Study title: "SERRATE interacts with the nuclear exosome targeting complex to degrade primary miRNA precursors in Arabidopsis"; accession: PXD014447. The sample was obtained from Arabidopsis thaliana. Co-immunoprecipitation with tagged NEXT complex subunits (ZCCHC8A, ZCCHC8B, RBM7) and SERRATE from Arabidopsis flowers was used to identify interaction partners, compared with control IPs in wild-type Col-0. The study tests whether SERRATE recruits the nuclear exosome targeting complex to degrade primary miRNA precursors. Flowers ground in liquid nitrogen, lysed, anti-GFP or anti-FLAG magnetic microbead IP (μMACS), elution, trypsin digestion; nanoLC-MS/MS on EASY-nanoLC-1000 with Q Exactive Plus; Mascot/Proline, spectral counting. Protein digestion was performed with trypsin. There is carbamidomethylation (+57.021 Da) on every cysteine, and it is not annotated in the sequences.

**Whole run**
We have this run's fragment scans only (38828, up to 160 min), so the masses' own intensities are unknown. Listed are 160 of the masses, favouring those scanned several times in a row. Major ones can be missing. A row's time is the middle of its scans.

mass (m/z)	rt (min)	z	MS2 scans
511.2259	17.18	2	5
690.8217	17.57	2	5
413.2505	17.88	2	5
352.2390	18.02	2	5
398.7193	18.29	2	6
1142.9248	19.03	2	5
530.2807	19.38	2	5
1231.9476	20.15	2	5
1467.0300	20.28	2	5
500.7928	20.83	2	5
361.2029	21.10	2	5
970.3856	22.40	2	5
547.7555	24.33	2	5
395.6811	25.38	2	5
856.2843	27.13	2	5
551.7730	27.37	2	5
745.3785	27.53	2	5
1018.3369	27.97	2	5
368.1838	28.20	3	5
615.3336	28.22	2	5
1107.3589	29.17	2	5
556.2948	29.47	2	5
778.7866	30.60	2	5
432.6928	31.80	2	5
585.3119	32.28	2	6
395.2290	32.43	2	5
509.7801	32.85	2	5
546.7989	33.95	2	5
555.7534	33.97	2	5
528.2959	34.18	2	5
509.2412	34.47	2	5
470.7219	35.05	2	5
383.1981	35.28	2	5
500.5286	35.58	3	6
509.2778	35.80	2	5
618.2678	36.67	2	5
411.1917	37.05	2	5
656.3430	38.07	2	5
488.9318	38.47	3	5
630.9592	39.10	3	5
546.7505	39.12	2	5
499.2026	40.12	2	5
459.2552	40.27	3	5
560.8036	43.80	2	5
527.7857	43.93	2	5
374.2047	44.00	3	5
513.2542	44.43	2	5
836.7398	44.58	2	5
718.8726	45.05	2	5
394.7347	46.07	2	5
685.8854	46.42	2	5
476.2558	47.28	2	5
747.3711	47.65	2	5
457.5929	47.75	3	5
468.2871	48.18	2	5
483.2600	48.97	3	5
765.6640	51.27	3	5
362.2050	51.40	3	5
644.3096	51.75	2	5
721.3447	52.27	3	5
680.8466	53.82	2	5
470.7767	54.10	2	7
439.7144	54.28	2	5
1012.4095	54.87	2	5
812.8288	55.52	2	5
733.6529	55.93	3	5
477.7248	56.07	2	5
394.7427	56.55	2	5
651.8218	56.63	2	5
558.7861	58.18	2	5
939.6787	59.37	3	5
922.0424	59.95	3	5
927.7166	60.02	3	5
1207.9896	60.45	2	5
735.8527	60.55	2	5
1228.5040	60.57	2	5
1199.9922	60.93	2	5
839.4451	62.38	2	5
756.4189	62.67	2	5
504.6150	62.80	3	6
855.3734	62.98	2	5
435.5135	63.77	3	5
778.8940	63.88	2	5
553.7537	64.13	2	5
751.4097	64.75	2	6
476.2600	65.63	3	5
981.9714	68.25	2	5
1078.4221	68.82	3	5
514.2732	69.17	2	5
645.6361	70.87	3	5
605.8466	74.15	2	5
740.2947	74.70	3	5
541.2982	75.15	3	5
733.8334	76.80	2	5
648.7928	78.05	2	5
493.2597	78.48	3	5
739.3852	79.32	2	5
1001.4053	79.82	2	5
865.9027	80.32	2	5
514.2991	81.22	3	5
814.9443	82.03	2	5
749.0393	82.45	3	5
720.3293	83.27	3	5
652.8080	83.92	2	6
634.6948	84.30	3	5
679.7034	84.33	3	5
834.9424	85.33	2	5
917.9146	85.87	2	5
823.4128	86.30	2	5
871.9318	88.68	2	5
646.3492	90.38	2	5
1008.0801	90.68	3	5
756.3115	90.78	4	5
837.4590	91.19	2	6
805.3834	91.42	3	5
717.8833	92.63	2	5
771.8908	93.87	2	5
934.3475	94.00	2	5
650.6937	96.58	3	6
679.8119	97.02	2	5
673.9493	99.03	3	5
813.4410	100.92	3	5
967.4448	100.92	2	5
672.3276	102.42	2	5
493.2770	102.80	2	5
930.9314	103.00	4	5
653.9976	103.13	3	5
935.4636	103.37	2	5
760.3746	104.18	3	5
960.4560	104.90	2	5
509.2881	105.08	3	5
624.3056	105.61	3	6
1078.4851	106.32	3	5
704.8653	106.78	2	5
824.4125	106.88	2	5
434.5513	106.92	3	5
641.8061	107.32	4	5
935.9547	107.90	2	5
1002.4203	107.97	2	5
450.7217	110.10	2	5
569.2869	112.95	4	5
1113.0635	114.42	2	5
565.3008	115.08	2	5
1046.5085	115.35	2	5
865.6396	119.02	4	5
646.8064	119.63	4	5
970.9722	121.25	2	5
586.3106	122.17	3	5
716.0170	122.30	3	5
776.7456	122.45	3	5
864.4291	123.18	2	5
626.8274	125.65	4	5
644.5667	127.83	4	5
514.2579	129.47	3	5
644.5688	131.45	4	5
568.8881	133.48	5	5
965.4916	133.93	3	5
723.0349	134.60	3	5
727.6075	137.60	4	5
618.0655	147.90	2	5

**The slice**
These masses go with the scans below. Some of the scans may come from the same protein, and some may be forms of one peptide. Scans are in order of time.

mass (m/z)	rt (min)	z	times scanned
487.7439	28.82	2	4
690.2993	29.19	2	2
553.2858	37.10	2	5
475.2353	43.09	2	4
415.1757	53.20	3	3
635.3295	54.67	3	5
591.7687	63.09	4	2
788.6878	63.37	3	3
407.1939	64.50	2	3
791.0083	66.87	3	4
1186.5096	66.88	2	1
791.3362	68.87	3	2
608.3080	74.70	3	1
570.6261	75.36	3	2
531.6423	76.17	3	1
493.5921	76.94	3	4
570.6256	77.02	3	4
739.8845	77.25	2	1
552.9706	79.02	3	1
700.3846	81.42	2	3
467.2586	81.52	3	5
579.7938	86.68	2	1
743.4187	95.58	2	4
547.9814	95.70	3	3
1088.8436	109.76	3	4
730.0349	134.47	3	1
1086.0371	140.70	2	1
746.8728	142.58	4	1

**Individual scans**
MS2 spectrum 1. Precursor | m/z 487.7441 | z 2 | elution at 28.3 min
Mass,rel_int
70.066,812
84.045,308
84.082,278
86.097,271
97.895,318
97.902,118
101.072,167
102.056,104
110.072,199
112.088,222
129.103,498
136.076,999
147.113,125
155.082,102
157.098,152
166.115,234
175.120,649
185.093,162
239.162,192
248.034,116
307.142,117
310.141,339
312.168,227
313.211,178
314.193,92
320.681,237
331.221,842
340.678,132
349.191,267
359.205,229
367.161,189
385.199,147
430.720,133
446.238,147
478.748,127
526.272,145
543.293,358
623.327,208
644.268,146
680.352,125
First choice: GGYGPPDRR - 99%
Protein: Serrate RNA effector molecule (SE, Q9ZVD0)
Identified fragments: imm P = 70.066, imm R-NH3 = 112.088, imm Y = 136.076, internal-GP = 155.082, y_1+ = 175.120, internal-PPD = 310.141, y_5-NH3++ = 312.168, y_2-H2O+ = 313.211, y_2-NH3+ = 314.193, y_5++ = 320.681, y_2+ = 331.221, y_6-NH3++ = 340.678, y_6++ = 349.191, internal-GPPD = 367.161, y_7++ = 430.720, y_4-NH3+ = 526.272, y_5-NH3+ = 623.327, b_7+ = 644.268, y_6-NH3+ = 680.352

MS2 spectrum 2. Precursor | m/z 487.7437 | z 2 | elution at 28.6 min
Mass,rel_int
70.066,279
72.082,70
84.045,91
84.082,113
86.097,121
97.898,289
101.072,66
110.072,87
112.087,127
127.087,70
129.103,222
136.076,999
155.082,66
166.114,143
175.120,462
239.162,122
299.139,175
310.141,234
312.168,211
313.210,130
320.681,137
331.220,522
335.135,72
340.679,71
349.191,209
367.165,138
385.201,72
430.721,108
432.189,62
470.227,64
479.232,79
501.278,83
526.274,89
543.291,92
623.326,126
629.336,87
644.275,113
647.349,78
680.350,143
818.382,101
Same precursor as scan 1 and at about the same time. Shared peaks include that scan's b_7+, y_1+, y_2+, y_5++, y_6++ and y_7++.
First choice: GGYGPPDRR - 99%
Protein: Serrate RNA effector molecule (SE, Q9ZVD0)
Identified fragments: imm P = 70.066, imm R-NH3 = 112.087, internal-GP-CO = 127.087, imm Y = 136.076, internal-GP = 155.082, y_1+ = 175.120, internal-PPD = 310.141, y_5-NH3++ = 312.168, y_2-H2O+ = 313.210, y_5++ = 320.681, y_2+ = 331.220, b_4+ = 335.135, y_6-NH3++ = 340.679, y_6++ = 349.191, internal-GPPD = 367.165, y_7++ = 430.721, b_5+ = 432.189, p-NH3++ = 479.232, y_4-NH3+ = 526.274, y_5-NH3+ = 623.326, b_7+ = 644.275, y_6-NH3+ = 680.350

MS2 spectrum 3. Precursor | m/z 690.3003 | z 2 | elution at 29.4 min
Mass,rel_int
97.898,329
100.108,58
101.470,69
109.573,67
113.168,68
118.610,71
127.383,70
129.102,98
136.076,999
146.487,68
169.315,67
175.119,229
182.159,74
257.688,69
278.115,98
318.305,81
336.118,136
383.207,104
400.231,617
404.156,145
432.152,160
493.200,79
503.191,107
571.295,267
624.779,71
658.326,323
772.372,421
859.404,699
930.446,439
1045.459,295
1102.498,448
First choice: GGYGDASNSGNPQR - 99%
Protein: Serrate RNA effector molecule (SE, Q9ZVD0)
Identified fragments: imm Y = 136.076, y_1+ = 175.119, b_3+ = 278.115, internal-YGD = 336.118, y_3-NH3+ = 383.207, y_3+ = 400.231, b_5-H2O+ = 432.152, b_6-H2O+ = 503.191, y_5+ = 571.295, y_6+ = 658.326, y_7+ = 772.372, y_8+ = 859.404, y_9+ = 930.446, y_10+ = 1045.459, y_11+ = 1102.498

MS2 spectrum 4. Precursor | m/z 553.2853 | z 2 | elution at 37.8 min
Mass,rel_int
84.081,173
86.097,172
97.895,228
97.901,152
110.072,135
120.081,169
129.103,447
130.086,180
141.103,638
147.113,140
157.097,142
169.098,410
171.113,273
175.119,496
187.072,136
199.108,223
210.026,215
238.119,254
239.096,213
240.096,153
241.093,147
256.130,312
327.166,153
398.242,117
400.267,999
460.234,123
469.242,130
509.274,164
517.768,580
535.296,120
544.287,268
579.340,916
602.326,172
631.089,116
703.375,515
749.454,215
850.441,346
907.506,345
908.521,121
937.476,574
First choice: APSFTSDPKR - 99%
Protein: Serrate RNA effector molecule (SE, Q9ZVD0)
Identified fragments: imm K-NH3 = 84.081, imm F = 120.081, a_2+ = 141.103, b_2+ = 169.098, y_1+ = 175.119, b_3-H2O+ = 238.119, b_3+ = 256.130, y_3+ = 400.267, y_8-H2O++ = 460.234, y_8++ = 469.242, y_9++ = 517.768, p-H2O++ = 544.287, y_5+ = 602.326, y_6+ = 703.375, y_7+ = 850.441, y_8+ = 937.476

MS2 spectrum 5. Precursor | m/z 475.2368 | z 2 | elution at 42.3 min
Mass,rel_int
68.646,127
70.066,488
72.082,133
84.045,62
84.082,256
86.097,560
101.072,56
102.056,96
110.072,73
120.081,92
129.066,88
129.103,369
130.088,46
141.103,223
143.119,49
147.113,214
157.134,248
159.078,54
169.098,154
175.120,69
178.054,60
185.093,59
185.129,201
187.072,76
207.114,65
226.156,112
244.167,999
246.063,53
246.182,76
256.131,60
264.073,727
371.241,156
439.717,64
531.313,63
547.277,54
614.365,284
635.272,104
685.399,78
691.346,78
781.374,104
Against scan 4, this peptide measures about 156.10 Da lighter. Recurring here: scan 4's b_2+ and b_3+. Moved by the same mass, divided by the ion's charge: that scan's y_3+ to 244.167 (y_2+ here), y_6+ to 547.277 (y_5+ here), y_8+ to 781.374 (y_7+ here), y_9++ to 439.717 (y_8++ here).
First choice: APSFTSDPK - 99%
Protein: Serrate RNA effector molecule (SE, Q9ZVD0)
Identified fragments: imm P = 70.066, imm K-NH3 = 84.082, imm F = 120.081, y_1-H2O+ = 129.103, y_1-NH3+ = 130.088, a_2+ = 141.103, y_1+ = 147.113, b_2+ = 169.098, y_2-H2O+ = 226.156, y_2+ = 244.167, b_3+ = 256.131, y_8++ = 439.717, y_5+ = 547.277, internal-PSFTSD = 635.272, y_7+ = 781.374

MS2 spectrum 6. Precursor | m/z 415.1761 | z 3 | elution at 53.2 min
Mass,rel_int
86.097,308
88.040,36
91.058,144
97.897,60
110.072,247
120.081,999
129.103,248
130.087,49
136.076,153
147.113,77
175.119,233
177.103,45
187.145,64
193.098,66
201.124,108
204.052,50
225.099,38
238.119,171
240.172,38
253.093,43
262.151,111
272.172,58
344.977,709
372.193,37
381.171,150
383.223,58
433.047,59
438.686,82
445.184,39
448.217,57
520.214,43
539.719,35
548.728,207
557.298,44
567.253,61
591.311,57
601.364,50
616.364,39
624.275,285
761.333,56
First choice: FGYDHGGGYDR - 99%
Protein: Serrate RNA effector molecule (SE, Q9ZVD0)
Identified fragments: imm D = 88.040, imm H = 110.072, imm F = 120.081, imm Y = 136.076, y_1+ = 175.119, a_2+ = 177.103, internal-DH-CO = 225.099, internal-DH = 253.093, y_7++ = 381.171, y_8++ = 438.686, y_9++ = 520.214, y_10-H2O++ = 539.719, y_10++ = 548.728, y_5+ = 567.253, y_6+ = 624.275, y_7+ = 761.333

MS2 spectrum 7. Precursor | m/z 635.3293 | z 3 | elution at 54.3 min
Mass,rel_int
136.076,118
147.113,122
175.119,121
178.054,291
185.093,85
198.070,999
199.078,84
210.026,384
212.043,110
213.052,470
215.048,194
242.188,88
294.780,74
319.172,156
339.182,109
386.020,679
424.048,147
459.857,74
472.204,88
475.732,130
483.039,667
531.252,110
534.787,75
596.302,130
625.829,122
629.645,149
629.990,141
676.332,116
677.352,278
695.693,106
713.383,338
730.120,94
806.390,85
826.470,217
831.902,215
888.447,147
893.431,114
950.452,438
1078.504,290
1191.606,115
First choice: KIEENVLQGSETEKSGR - 99%
Protein: Serrate RNA effector molecule (SE, Q9ZVD0)
Identified fragments: y_1+ = 175.119, b_2+ = 242.188, y_3+ = 319.172, y_6++ = 339.182, internal-EENV = 472.204, y_9++ = 475.732, y_10-NH3++ = 531.252, y_11++ = 596.302, p-NH3+++ = 629.645, y_6+ = 677.352, b_6+ = 713.383, y_7+ = 806.390, b_7+ = 826.470, y_15++ = 831.902, y_16++ = 888.447, y_8+ = 893.431, y_9+ = 950.452, y_10+ = 1078.504, y_11+ = 1191.606

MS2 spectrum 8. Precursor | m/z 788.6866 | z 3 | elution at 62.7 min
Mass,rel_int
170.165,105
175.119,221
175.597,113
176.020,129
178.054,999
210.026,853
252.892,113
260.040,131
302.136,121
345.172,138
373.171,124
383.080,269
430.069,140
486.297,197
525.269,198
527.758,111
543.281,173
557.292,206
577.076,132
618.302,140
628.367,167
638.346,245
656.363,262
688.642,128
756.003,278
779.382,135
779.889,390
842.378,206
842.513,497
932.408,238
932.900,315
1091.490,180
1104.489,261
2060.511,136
First choice: VSDAKGDENESKFDSHWQER - 90%
Protein: Serrate RNA effector molecule (SE, Q9ZVD0)
Identified fragments: y_1+ = 175.119, b_3+ = 302.136, b_4+ = 373.171, y_4+ = 618.302, y_6+ = 842.378, y_15++ = 932.408, y_8+ = 1104.489

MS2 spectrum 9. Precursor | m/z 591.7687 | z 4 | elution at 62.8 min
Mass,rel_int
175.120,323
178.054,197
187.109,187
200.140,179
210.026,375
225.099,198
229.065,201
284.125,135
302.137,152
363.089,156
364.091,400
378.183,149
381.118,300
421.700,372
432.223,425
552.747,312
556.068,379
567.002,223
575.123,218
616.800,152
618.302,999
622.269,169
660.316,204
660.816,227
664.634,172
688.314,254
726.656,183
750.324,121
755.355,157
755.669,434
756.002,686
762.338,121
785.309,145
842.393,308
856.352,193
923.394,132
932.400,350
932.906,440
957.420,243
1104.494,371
The same neutral mass as scan 8, at another charge and at about the same time. The peaks in common include that scan's b_3+, y_1+, y_4+, y_6+, y_8+ and y_15++.
First choice: VSDAKGDENESKFDSHWQER - 99%
Protein: Serrate RNA effector molecule (SE, Q9ZVD0)
Identified fragments: y_1+ = 175.120, b_2+ = 187.109, internal-AK = 200.140, internal-SH = 225.099, b_3-H2O+ = 284.125, b_3+ = 302.137, y_5++ = 378.183, y_6++ = 421.700, y_3+ = 432.223, y_8++ = 552.747, y_19++++ = 567.002, y_9++ = 616.800, y_4+ = 618.302, y_10++ = 660.316, y_10++ isotope = 660.816, y_16+++ = 664.634, y_17+++ = 688.314, y_18+++ = 726.656, y_5+ = 755.355, y_19+++ = 755.669, y_19+++ isotope = 756.002, y_6+ = 842.393, y_15-H2O++ = 923.394, y_15++ = 932.400, y_15++ isotope = 932.906, y_7+ = 957.420, y_8+ = 1104.494

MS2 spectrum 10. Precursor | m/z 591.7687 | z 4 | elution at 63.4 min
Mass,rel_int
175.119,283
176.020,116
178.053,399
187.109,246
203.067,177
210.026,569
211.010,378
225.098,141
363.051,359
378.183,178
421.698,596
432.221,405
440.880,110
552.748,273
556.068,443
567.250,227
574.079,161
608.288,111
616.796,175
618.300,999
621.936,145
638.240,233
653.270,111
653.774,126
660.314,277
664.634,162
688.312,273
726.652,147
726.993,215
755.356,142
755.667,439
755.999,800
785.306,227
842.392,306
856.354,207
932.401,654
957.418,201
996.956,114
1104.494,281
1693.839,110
Same precursor as scan 9. The peaks in common include that scan's y_8++, y_9++, y_10++, y_15++, y_16+++, y_17+++, y_18+++ and y_19+++.
First choice: VSDAKGDENESKFDSHWQER - 99%
Protein: Serrate RNA effector molecule (SE, Q9ZVD0)
Identified fragments: y_1+ = 175.119, b_2+ = 187.109, internal-SD = 203.067, internal-SH = 225.098, y_5++ = 378.183, y_6++ = 421.698, y_3+ = 432.221, y_8++ = 552.748, y_9-NH3++ = 608.288, y_9++ = 616.796, y_4+ = 618.300, y_15+++ = 621.936, y_10++ = 660.314, y_16+++ = 664.634, y_17+++ = 688.312, y_18+++ = 726.652, y_18+++ isotope = 726.993, y_5+ = 755.356, y_19+++ = 755.667, y_19+++ isotope = 755.999, y_6+ = 842.392, y_15++ = 932.401, y_7+ = 957.418, y_8+ = 1104.494

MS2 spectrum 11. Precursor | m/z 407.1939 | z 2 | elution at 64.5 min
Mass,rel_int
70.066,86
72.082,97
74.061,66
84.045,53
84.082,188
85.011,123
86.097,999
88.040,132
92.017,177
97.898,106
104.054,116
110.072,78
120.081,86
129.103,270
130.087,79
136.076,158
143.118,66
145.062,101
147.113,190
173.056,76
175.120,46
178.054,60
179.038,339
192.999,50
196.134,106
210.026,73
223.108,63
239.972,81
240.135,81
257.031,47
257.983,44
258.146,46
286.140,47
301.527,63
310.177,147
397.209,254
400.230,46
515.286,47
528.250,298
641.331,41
First choice: DGLMSYK - 98%
Protein: Serrate RNA effector molecule (SE, Q9ZVD0)
Identified fragments: imm K-NH3 = 84.082, imm L/I = 86.097, a_1+ = 88.040, imm M = 104.054, y_1-H2O+ = 129.103, y_1-NH3+ = 130.087, imm Y = 136.076, a_2+ = 145.062, y_1+ = 147.113, b_2+ = 173.056, a_3+ = 258.146, b_3+ = 286.140, y_2+ = 310.177, y_3+ = 397.209, y_4+ = 528.250, y_5+ = 641.331

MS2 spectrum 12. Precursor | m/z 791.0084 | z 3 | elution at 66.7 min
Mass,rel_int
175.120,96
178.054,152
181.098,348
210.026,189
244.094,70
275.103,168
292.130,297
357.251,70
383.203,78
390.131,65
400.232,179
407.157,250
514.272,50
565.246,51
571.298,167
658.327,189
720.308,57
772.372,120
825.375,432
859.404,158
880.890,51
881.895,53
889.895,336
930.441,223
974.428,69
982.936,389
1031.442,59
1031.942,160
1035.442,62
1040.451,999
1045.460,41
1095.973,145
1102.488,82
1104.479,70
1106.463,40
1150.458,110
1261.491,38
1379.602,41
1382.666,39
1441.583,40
Compared with scan 3, the neutral mass is about 991.42 Da heavier. Shared peaks include scan 3's y_3+, y_5+, y_6+, y_7+, y_8+, y_9+, y_10+ and y_11+.
First choice: YQDWEGGRGGYGDASNSGNPQR - 99%
Protein: Serrate RNA effector molecule (SE, Q9ZVD0)
Identified fragments: y_1+ = 175.120, internal-QD = 244.094, b_2-NH3+ = 275.103, b_2+ = 292.130, y_3-NH3+ = 383.203, b_3-NH3+ = 390.131, y_3+ = 400.232, b_3+ = 407.157, y_4+ = 514.272, y_5+ = 571.298, y_6+ = 658.327, y_7+ = 772.372, y_17++ = 825.375, y_8+ = 859.404, y_18-H2O++ = 880.890, y_18++ = 889.895, y_9+ = 930.441, y_19++ = 982.936, b_9-H2O+ = 1031.442, y_20-NH3++ = 1031.942, y_20++ = 1040.451, y_10+ = 1045.460, y_21-NH3++ = 1095.973, y_11+ = 1102.488, y_21++ = 1104.479, b_10+ = 1106.463, y_14+ = 1379.602, b_13+ = 1441.583

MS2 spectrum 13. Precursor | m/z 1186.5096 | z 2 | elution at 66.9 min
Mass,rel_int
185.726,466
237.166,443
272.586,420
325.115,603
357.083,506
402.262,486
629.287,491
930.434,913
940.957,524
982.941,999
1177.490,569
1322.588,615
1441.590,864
First choice: YQDWEGGRGGYGDASNSGNPQR isolated at M+1 - 60%
Protein: Serrate RNA effector molecule (SE, Q9ZVD0), if the peptide is right
Identified fragments: y_9+ = 930.434, y_19++ = 982.941, p-NH3++ = 1177.490, y_13+ = 1322.588, b_13+ = 1441.590

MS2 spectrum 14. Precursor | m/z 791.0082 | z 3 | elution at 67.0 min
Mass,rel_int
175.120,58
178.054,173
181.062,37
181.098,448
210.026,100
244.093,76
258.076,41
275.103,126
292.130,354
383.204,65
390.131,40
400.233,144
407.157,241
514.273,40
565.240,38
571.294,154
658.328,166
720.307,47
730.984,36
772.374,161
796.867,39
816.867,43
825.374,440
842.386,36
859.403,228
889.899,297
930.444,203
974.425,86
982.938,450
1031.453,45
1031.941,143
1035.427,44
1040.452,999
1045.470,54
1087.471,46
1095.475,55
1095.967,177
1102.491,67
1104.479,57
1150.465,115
The same precursor as scan 12 and at about the same time. Recurring here: that scan's y_9+, y_10+, y_11+, y_17++, y_18++, y_19++, y_20++ and y_21++.
First choice: YQDWEGGRGGYGDASNSGNPQR - 99%
Protein: Serrate RNA effector molecule (SE, Q9ZVD0)
Identified fragments: y_1+ = 175.120, internal-QD = 244.093, b_2-NH3+ = 275.103, b_2+ = 292.130, y_3-NH3+ = 383.204, b_3-NH3+ = 390.131, y_3+ = 400.233, b_3+ = 407.157, y_4+ = 514.273, y_5+ = 571.294, y_6+ = 658.328, y_7+ = 772.374, y_16++ = 796.867, y_17-NH3++ = 816.867, y_17++ = 825.374, y_8-NH3+ = 842.386, y_8+ = 859.403, y_18++ = 889.899, y_9+ = 930.444, b_8-H2O+ = 974.425, y_19++ = 982.938, y_20-NH3++ = 1031.941, y_20++ = 1040.452, y_10+ = 1045.470, y_21-H2O++ = 1095.475, y_21-NH3++ = 1095.967, y_11+ = 1102.491, y_21++ = 1104.479

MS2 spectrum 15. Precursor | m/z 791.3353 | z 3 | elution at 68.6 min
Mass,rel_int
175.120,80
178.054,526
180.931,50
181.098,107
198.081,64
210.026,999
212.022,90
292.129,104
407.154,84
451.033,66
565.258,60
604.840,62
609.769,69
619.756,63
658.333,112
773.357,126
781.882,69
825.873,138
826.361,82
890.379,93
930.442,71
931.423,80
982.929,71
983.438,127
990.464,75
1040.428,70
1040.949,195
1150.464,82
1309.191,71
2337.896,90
Compared with scan 12, this peptide measures about 0.98 Da heavier. The peaks in common include scan 12's b_2+, b_3+, y_1+ and y_6+. Shifted by that mass, divided by the ion's charge: scan 12's y_7+ to 773.357, y_9+ to 931.423, y_17++ to 825.873, y_18++ to 890.379, y_19++ to 983.438.
First choice: YQDWEGGRGGYGDASN[+0.9840]SGNPQR - 85%
Protein: Serrate RNA effector molecule (SE, Q9ZVD0)
Identified fragments: y_1+ = 175.120, b_2+ = 292.129, b_3+ = 407.154, y_6+ = 658.333, y_7+ = 773.357, y_17++ = 825.873, y_18++ = 890.379, y_9+ = 931.423, y_19++ = 983.438, y_20++ = 1040.949

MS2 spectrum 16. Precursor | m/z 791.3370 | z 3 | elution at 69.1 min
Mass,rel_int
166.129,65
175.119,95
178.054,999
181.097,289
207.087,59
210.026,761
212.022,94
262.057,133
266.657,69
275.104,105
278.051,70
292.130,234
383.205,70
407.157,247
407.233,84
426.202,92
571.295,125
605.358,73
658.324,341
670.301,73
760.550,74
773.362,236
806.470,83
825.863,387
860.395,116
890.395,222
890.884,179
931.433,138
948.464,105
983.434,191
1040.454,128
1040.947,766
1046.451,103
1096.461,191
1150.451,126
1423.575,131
The same precursor as scan 15 and at about the same time. Recurring here: scan 15's y_1+, y_6+, y_7+, y_9+, y_17++, y_18++, y_19++ and y_20++.
First choice: YQDWEGGRGGYGDASN[+0.9840]SGNPQR - 98%
Protein: Serrate RNA effector molecule (SE, Q9ZVD0)
Identified fragments: y_1+ = 175.119, b_2-NH3+ = 275.104, b_2+ = 292.130, y_3-NH3+ = 383.205, b_3+ = 407.157, y_5+ = 571.295, y_6+ = 658.324, y_7+ = 773.362, y_17++ = 825.863, y_8+ = 860.395, y_18++ = 890.395, y_9+ = 931.433, y_19++ = 983.434, y_20++ = 1040.947, y_10+ = 1046.451, y_21-NH3++ = 1096.461, b_13-H2O+ = 1423.575

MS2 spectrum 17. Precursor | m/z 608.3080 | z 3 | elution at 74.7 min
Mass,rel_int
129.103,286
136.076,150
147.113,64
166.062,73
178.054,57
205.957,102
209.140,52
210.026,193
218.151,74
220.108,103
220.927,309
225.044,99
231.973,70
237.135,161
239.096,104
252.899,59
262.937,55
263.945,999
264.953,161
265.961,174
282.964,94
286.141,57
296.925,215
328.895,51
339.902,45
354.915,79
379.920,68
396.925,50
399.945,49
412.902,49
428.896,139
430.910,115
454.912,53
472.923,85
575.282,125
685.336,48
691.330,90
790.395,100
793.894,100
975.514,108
First choice: VHGLDYYGKVETNEAK - 90%
Protein: Serrate RNA effector molecule (SE, Q9ZVD0)
Identified fragments: y_1-H2O+ = 129.103, imm Y = 136.076, y_1+ = 147.113, a_2+ = 209.140, y_2+ = 218.151, b_2+ = 237.135, y_15+++ = 575.282, b_6+ = 685.336, y_6+ = 691.330, y_7+ = 790.395, y_14++ = 793.894, y_9+ = 975.514

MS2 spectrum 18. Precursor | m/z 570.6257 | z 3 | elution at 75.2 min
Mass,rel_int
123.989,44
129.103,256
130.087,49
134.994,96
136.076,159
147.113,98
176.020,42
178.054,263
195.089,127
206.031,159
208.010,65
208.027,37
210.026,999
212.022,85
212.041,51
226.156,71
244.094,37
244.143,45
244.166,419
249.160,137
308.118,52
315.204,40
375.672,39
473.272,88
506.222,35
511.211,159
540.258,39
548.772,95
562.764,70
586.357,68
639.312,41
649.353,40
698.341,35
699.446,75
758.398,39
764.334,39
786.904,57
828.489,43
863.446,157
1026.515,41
First choice: HGMGGAKENELLSAAPK - 99%
Protein: Serrate RNA effector molecule (SE, Q9ZVD0)
Identified fragments: y_1-H2O+ = 129.103, y_1-NH3+ = 130.087, y_1+ = 147.113, b_2+ = 195.089, y_2-H2O+ = 226.156, y_2+ = 244.166, b_3-H2O+ = 308.118, y_3+ = 315.204, b_8-H2O++ = 375.672, y_5+ = 473.272, b_10++ = 506.222, b_6+ = 511.211, b_11++ = 562.764, y_6+ = 586.357, b_7+ = 639.312, b_14++ = 698.341, y_7+ = 699.446, y_15++ = 758.398, y_16++ = 786.904, y_8+ = 828.489

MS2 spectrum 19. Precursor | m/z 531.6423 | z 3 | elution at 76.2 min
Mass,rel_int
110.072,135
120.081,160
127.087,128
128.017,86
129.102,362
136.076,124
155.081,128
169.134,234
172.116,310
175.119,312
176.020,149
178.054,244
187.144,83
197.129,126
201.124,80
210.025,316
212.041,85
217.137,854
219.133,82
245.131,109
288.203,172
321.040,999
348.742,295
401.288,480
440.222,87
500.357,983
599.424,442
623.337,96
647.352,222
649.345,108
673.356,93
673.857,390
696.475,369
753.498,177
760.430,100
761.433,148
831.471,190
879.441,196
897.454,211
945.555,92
First choice: EKLHSGSTGPVVIIR - 98%
Protein: Serrate RNA effector molecule (SE, Q9ZVD0)
Identified fragments: imm H = 110.072, y_1+ = 175.119, y_2+ = 288.203, y_6++ = 348.742, y_3+ = 401.288, b_9-H2O++ = 440.222, y_4+ = 500.357, y_5+ = 599.424, y_6+ = 696.475, y_7+ = 753.498, b_9-H2O+ = 879.441

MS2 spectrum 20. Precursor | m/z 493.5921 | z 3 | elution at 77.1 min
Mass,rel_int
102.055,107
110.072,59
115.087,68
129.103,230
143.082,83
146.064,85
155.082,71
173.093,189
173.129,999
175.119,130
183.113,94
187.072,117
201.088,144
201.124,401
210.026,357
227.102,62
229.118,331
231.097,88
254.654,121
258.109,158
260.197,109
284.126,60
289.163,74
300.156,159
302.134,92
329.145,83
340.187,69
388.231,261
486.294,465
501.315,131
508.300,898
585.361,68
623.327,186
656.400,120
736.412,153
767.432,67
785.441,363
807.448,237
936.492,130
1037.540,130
First choice: IDAAATEALDPHVR - 99%
Protein: Serrate RNA effector molecule (SE, Q9ZVD0)
Identified fragments: imm E = 102.055, imm H = 110.072, y_1+ = 175.119, a_2+ = 201.124, b_2+ = 229.118, y_4++ = 254.654, internal-DAA = 258.109, internal-ATE-H2O = 284.126, b_3+ = 300.156, internal-ATE = 302.134, internal-DAAA = 329.145, y_4+ = 508.300, y_5+ = 623.327, y_6+ = 736.412, y_7+ = 807.448, y_8+ = 936.492, y_9+ = 1037.540

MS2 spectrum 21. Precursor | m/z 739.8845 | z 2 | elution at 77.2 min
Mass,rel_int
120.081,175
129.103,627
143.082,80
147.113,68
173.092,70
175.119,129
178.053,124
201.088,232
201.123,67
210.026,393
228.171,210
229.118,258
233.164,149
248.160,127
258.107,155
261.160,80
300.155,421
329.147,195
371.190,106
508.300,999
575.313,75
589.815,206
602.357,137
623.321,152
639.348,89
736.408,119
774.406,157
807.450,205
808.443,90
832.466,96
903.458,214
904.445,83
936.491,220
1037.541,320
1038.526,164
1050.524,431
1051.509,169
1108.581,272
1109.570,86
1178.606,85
The same neutral mass as scan 20, in a different charge state and at about the same time. Recurring here: scan 20's b_3+, y_1+, y_4+, y_5+, y_6+, y_7+, y_8+ and y_9+.
First choice: IDAAATEALDPHVR - 99%
Protein: Serrate RNA effector molecule (SE, Q9ZVD0)
Identified fragments: internal-AA = 143.082, internal-AT = 173.092, y_1+ = 175.119, internal-EA = 201.088, a_2+ = 201.123, b_2+ = 229.118, internal-DAA = 258.107, b_3+ = 300.155, internal-DAAA = 329.147, b_4+ = 371.190, y_4+ = 508.300, y_5+ = 623.321, y_6+ = 736.408, y_7+ = 807.450, y_8+ = 936.491, y_9+ = 1037.541, b_11-H2O+ = 1050.524, y_10+ = 1108.581

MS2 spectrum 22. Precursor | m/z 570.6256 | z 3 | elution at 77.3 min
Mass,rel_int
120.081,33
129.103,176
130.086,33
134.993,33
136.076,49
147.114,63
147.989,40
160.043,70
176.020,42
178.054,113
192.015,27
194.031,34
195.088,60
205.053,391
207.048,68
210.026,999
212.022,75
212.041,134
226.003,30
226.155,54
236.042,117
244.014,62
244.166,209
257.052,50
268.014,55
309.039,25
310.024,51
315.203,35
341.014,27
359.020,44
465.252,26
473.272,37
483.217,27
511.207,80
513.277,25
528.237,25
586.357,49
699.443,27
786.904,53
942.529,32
The same precursor as scan 18, but 2 min later. Recurring here: scan 18's b_6+, y_1+, y_2+, y_3+, y_5+, y_6+, y_7+ and y_16++.
First choice: HGMGGAKENELLSAAPK - 99%
Protein: Serrate RNA effector molecule (SE, Q9ZVD0)
Identified fragments: y_1-H2O+ = 129.103, y_1-NH3+ = 130.086, y_1+ = 147.114, b_2+ = 195.088, y_2-H2O+ = 226.155, y_2+ = 244.166, y_3+ = 315.203, y_5+ = 473.272, a_6+ = 483.217, b_6+ = 511.207, y_6+ = 586.357, y_7+ = 699.443, y_16++ = 786.904, y_9+ = 942.529

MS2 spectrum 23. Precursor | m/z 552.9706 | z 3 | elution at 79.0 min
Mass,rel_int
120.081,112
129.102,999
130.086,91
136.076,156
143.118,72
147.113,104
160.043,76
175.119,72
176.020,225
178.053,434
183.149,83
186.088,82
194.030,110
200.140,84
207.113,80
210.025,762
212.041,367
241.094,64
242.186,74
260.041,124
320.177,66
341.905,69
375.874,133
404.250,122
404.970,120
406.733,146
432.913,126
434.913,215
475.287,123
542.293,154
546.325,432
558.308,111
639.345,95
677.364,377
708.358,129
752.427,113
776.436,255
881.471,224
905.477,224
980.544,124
First choice: LKGQDPLEVMAAKEK - 99%
Protein: Serrate RNA effector molecule (SE, Q9ZVD0)
Identified fragments: y_1-H2O+ = 129.102, y_1-NH3+ = 130.086, y_1+ = 147.113, b_2+ = 242.186, b_6++ = 320.177, y_3+ = 404.250, y_4+ = 475.287, b_5+ = 542.293, y_5+ = 546.325, y_10++ = 558.308, b_6+ = 639.345, y_6+ = 677.364, y_13++ = 708.358, b_7+ = 752.427, y_7+ = 776.436, b_8+ = 881.471, y_8+ = 905.477, b_9+ = 980.544

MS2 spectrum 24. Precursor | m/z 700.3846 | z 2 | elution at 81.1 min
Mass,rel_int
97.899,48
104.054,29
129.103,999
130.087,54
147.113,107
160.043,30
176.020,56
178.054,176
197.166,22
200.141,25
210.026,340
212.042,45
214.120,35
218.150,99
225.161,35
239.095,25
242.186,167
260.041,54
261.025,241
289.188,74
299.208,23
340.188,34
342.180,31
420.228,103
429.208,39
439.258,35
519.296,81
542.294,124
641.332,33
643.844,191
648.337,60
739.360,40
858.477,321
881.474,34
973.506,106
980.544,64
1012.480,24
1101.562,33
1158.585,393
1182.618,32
Compared with scan 23, the neutral mass is about 257.14 Da lighter. Shared peaks include scan 23's b_2+, b_5+, b_8+, b_9+ and y_1+. Shifted by that mass: scan 23's y_4+ to 218.150 (y_2+ here), y_5+ to 289.188 (y_3+ here), y_6+ to 420.228 (y_4+ here), y_7+ to 519.296 (y_5+ here), y_8+ to 648.337 (y_6+ here).
First choice: LKGQDPLEVMAAK - 99%
Protein: Serrate RNA effector molecule (SE, Q9ZVD0)
Identified fragments: imm M = 104.054, y_1-H2O+ = 129.103, y_1-NH3+ = 130.087, y_1+ = 147.113, y_2-H2O+ = 200.141, y_2+ = 218.150, b_2-NH3+ = 225.161, b_2+ = 242.186, y_3+ = 289.188, b_3+ = 299.208, internal-PLE = 340.188, y_4+ = 420.228, internal-KGQD = 429.208, internal-PLEV = 439.258, y_5+ = 519.296, b_5+ = 542.294, internal-PLEVMA = 641.332, y_12++ = 643.844, y_6+ = 648.337, y_8+ = 858.477, b_8+ = 881.474, y_9+ = 973.506, b_9+ = 980.544, y_10+ = 1101.562, y_11+ = 1158.585, b_11+ = 1182.618

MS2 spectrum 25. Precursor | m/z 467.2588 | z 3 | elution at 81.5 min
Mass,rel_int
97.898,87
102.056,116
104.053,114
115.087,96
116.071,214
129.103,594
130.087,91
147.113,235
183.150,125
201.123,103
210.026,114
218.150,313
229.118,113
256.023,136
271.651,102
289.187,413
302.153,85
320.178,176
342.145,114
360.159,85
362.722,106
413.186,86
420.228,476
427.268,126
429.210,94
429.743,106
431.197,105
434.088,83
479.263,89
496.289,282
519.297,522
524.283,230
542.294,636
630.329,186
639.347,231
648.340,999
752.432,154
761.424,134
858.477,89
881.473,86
The same neutral mass as scan 24, in a different charge state and at about the same time. The peaks in common include scan 24's b_8+, y_1+, y_2+, y_3+, y_4+, y_5+, y_6+ and y_8+.
First choice: LKGQDPLEVMAAK - 99%
Protein: Serrate RNA effector molecule (SE, Q9ZVD0)
Identified fragments: imm E = 102.056, imm M = 104.053, y_1-H2O+ = 129.103, y_1-NH3+ = 130.087, y_1+ = 147.113, y_2-NH3+ = 201.123, y_2+ = 218.150, internal-EV = 229.118, b_5++ = 271.651, y_3+ = 289.187, internal-VMA = 302.153, b_6++ = 320.178, internal-EVM = 360.159, y_4+ = 420.228, b_4+ = 427.268, internal-KGQD = 429.210, y_8++ = 429.743, internal-EVMA = 431.197, y_5+ = 519.297, b_5-H2O+ = 524.283, b_5+ = 542.294, y_6-H2O+ = 630.329, b_6+ = 639.347, y_6+ = 648.340, b_7+ = 752.432, y_7+ = 761.424, y_8+ = 858.477, b_8+ = 881.473

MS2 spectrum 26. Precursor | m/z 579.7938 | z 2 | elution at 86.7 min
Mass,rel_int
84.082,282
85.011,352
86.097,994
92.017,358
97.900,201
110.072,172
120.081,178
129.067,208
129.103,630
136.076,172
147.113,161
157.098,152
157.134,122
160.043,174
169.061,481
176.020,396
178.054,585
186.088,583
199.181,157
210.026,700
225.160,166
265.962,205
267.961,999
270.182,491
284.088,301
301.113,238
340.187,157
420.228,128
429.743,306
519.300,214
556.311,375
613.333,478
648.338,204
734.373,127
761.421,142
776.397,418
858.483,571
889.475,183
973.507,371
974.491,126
Relative to scan 25, this peptide measures about 241.18 Da lighter. The peaks in common include scan 25's y_1+, y_4+, y_5+, y_6+, y_7+, y_8+ and y_8++. Moved by the same mass: scan 25's b_4+ to 186.088 (b_2+ here), b_5+ to 301.113 (b_3+ here).
First choice: GQDPLEVMAAK - 99%
Protein: Serrate RNA effector molecule (SE, Q9ZVD0)
Identified fragments: imm K-NH3 = 84.082, imm L/I = 86.097, y_1-H2O+ = 129.103, y_1+ = 147.113, b_2-NH3+ = 169.061, b_2+ = 186.088, b_3-NH3+ = 284.088, b_3+ = 301.113, internal-PLE = 340.187, y_4+ = 420.228, y_8++ = 429.743, y_5+ = 519.300, y_6+ = 648.338, y_7+ = 761.421, y_8+ = 858.483, y_9+ = 973.507

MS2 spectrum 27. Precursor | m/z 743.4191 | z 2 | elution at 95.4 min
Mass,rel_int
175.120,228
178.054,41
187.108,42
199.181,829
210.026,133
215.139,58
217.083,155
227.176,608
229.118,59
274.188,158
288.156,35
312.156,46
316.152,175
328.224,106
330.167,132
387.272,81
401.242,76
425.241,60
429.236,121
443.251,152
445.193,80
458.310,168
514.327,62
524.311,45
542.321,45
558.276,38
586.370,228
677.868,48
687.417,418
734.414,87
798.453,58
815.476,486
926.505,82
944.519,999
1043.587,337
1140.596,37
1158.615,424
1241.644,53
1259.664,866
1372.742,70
First choice: ILTDVEQTQALVR - 99%
Protein: Serrate RNA effector molecule (SE, Q9ZVD0)
Identified fragments: y_1+ = 175.120, a_2+ = 199.181, internal-LT = 215.139, internal-TD = 217.083, b_2+ = 227.176, internal-VE = 229.118, y_2+ = 274.188, internal-LTD-H2O = 312.156, internal-TDV = 316.152, b_3+ = 328.224, internal-LTD = 330.167, y_3+ = 387.272, b_4-H2O+ = 425.241, internal-LTDV = 429.236, b_4+ = 443.251, internal-TDVE = 445.193, y_4+ = 458.310, a_5+ = 514.327, b_5-H2O+ = 524.311, b_5+ = 542.321, y_5+ = 586.370, y_12-H2O++ = 677.868, y_6+ = 687.417, p-H2O++ = 734.414, y_7-NH3+ = 798.453, y_7+ = 815.476, y_8-H2O+ = 926.505, y_8+ = 944.519, y_9+ = 1043.587, y_10-H2O+ = 1140.596, y_10+ = 1158.615, y_11-H2O+ = 1241.644, y_11+ = 1259.664, y_12+ = 1372.742

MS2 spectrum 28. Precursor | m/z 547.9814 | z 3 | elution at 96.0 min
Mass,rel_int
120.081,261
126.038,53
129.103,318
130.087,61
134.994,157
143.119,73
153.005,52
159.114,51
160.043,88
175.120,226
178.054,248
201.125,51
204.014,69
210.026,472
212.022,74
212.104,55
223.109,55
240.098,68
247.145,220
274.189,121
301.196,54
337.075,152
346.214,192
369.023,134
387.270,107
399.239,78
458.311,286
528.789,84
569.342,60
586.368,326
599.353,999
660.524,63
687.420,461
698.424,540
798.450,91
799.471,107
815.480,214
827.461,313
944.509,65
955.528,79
Compared with scan 27, the neutral mass is about 156.10 Da heavier. Shared peaks include scan 27's y_1+, y_2+, y_3+, y_4+, y_5+, y_6+, y_7+ and y_8+. Shifted by that mass: that scan's b_4+ to 599.353 (b_5+ here), b_5+ to 698.424 (b_6+ here).
First choice: RILTDVEQTQALVR - 99%
Protein: Serrate RNA effector molecule (SE, Q9ZVD0)
Identified fragments: y_1+ = 175.120, y_2+ = 274.189, y_3+ = 387.270, y_7-H2O++ = 399.239, y_4+ = 458.311, b_9++ = 528.789, y_5-NH3+ = 569.342, y_5+ = 586.368, b_5+ = 599.353, y_6+ = 687.420, b_6+ = 698.424, y_7-NH3+ = 798.450, a_7+ = 799.471, y_7+ = 815.480, b_7+ = 827.461, y_8+ = 944.509, b_8+ = 955.528

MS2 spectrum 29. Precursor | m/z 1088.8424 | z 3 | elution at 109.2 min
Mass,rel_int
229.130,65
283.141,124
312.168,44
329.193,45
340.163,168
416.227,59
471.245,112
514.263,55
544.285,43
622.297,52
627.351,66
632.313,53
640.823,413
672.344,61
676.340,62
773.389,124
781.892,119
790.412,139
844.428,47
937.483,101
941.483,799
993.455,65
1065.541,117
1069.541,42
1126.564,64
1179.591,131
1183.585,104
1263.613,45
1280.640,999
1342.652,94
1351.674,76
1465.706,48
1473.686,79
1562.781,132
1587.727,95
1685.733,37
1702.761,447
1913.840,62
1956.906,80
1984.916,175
First choice: VREELYFQNYMNDPNAPGGQPATQQSGPR - 99%
Protein: Serrate RNA effector molecule (SE, Q9ZVD0)
Identified fragments: internal-PNA = 283.141, y_3-NH3+ = 312.168, y_3+ = 329.193, internal-NAPG = 340.163, y_4+ = 416.227, y_9++ = 471.245, b_4+ = 514.263, y_5+ = 544.285, b_5+ = 627.351, y_13-NH3++ = 632.313, y_13++ = 640.823, y_6+ = 672.344, y_14++ = 676.340, y_7+ = 773.389, y_16++ = 781.892, b_6+ = 790.412, y_8+ = 844.428, b_7+ = 937.483, y_9+ = 941.483, b_8+ = 1065.541, y_10+ = 1069.541, y_11+ = 1126.564, b_9+ = 1179.591, y_12+ = 1183.585, y_13-NH3+ = 1263.613, y_13+ = 1280.640, b_10+ = 1342.652, y_14+ = 1351.674, y_15+ = 1465.706, b_11+ = 1473.686, y_16+ = 1562.781, b_12+ = 1587.727, b_13-NH3+ = 1685.733, b_13+ = 1702.761, b_15+ = 1913.840

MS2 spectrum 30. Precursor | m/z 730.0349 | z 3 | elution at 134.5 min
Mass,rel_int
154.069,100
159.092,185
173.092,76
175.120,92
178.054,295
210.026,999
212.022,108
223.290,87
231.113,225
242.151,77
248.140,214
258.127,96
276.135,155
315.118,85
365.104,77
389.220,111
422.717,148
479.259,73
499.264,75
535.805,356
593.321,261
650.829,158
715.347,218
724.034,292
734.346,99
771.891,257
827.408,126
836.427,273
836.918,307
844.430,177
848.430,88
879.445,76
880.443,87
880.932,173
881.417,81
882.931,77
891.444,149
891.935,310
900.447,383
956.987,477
First choice: QFIQELEDDILPSEAERR - 99%
Protein: Serrate RNA effector molecule (SE, Q9ZVD0)
Identified fragments: y_1+ = 175.120, internal-IQ = 242.151, a_2+ = 248.140, b_2-H2O+ = 258.127, b_2+ = 276.135, b_3+ = 389.220, y_7++ = 422.717, y_8++ = 479.259, b_4-H2O+ = 499.264, y_9++ = 535.805, y_10++ = 593.321, y_11++ = 650.829, y_12++ = 715.347, p-H2O+++ = 724.034, y_13++ = 771.891, y_7-NH3+ = 827.408, y_14++ = 836.427, y_7+ = 844.430, y_15-H2O++ = 891.444, y_15-NH3++ = 891.935, y_15++ = 900.447, y_16++ = 956.987

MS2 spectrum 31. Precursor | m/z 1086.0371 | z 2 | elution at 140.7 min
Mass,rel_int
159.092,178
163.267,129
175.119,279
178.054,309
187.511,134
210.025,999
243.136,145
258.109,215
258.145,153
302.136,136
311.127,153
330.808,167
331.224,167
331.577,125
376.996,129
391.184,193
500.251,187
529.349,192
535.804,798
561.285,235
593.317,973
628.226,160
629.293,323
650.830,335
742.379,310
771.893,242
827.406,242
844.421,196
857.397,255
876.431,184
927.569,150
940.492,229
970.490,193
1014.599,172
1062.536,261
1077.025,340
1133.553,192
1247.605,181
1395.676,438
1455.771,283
Against scan 30, this peptide measures about 17.02 Da lighter. Recurring here: scan 30's y_1+, y_9++, y_10++, y_11++ and y_13++.
First choice: [-17.0265]-QFIQELEDDILPSEAERR - 99%
Protein: Serrate RNA effector molecule (SE, Q9ZVD0)
Identified fragments: y_1+ = 175.119, internal-EL = 243.136, internal-QE = 258.109, y_2+ = 331.224, b_4+ = 500.251, y_9++ = 535.804, y_10++ = 593.317, b_5+ = 629.293, y_11++ = 650.830, b_6+ = 742.379, y_13++ = 771.893, y_7-NH3+ = 827.406, y_8-NH3+ = 940.492, p-H2O++ = 1077.025

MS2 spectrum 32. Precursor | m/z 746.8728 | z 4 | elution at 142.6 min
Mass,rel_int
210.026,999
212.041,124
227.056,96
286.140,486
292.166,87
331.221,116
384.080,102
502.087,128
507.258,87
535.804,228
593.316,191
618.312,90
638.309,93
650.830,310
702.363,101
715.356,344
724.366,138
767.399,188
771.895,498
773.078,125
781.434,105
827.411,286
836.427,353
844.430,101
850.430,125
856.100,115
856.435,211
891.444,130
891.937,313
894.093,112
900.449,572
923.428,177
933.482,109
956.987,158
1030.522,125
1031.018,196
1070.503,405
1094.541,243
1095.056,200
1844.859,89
First choice: DGLMSYKQFIQELEDDILPSEAERR isolated at M+2 - 99%
Protein: Serrate RNA effector molecule (SE, Q9ZVD0)
Identified fragments: b_3+ = 286.140, internal-YK = 292.166, y_2+ = 331.221, internal-SYKQ = 507.258, y_9++ = 535.804, y_10++ = 593.316, y_11++ = 650.830, y_12++ = 715.356, y_13++ = 771.895, y_7-NH3+ = 827.411, y_7+ = 844.430, y_21+++ = 856.100, y_21+++ isotope = 856.435, y_15-H2O++ = 891.444, y_15-NH3++ = 891.937, y_15++ = 900.449, b_8+ = 923.428, y_16++ = 956.987, y_17++ = 1030.522, y_17++ isotope = 1031.018, b_9+ = 1070.503

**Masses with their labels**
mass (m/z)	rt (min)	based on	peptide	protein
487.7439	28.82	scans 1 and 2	GGYGPPDRR	SE
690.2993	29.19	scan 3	GGYGDASNSGNPQR	SE
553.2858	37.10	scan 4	APSFTSDPKR	SE
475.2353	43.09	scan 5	APSFTSDPK	SE
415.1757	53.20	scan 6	FGYDHGGGYDR	SE
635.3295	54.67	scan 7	KIEENVLQGSETEKSGR	SE
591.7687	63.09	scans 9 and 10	VSDAKGDENESKFDSHWQER	SE
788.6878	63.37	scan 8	VSDAKGDENESKFDSHWQER	SE
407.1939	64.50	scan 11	DGLMSYK	SE
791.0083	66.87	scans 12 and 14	YQDWEGGRGGYGDASNSGNPQR	SE
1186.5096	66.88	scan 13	YQDWEGGRGGYGDASNSGNPQR isolated at M+1 (uncertain)	SE, if the peptide is right
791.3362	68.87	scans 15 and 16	YQDWEGGRGGYGDASN[+0.9840]SGNPQR	SE
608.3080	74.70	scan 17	VHGLDYYGKVETNEAK	SE
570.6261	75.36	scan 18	HGMGGAKENELLSAAPK	SE
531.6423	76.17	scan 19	EKLHSGSTGPVVIIR	SE
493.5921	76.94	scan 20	IDAAATEALDPHVR	SE
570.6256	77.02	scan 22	HGMGGAKENELLSAAPK	SE
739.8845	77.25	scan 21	IDAAATEALDPHVR	SE
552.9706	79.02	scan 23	LKGQDPLEVMAAKEK	SE
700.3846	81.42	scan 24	LKGQDPLEVMAAK	SE
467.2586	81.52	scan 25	LKGQDPLEVMAAK	SE
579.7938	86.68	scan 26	GQDPLEVMAAK	SE
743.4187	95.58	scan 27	ILTDVEQTQALVR	SE
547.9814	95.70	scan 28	RILTDVEQTQALVR	SE
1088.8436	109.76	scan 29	VREELYFQNYMNDPNAPGGQPATQQSGPR	SE
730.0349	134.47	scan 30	QFIQELEDDILPSEAERR	SE
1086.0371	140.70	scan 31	[-17.0265]-QFIQELEDDILPSEAERR	SE
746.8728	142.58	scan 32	DGLMSYKQFIQELEDDILPSEAERR isolated at M+2	SE

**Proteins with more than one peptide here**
- Scans 1, 2, 3, 4, 5, 6, 7, 8, 9, 10, 11, 12, 14, 15, 16, 17, 18, 19, 20, 21, 22, 23, 24, 25, 26, 27, 28, 29, 30, 31 and 32: 21 peptides of Serrate RNA effector molecule (SE, Q9ZVD0). These scans cover residues 131-150, 171-217, 312-351, 358-389, 413-428, 439-487 and 534-562 of its 720 residues. Scan 13 may belong here too.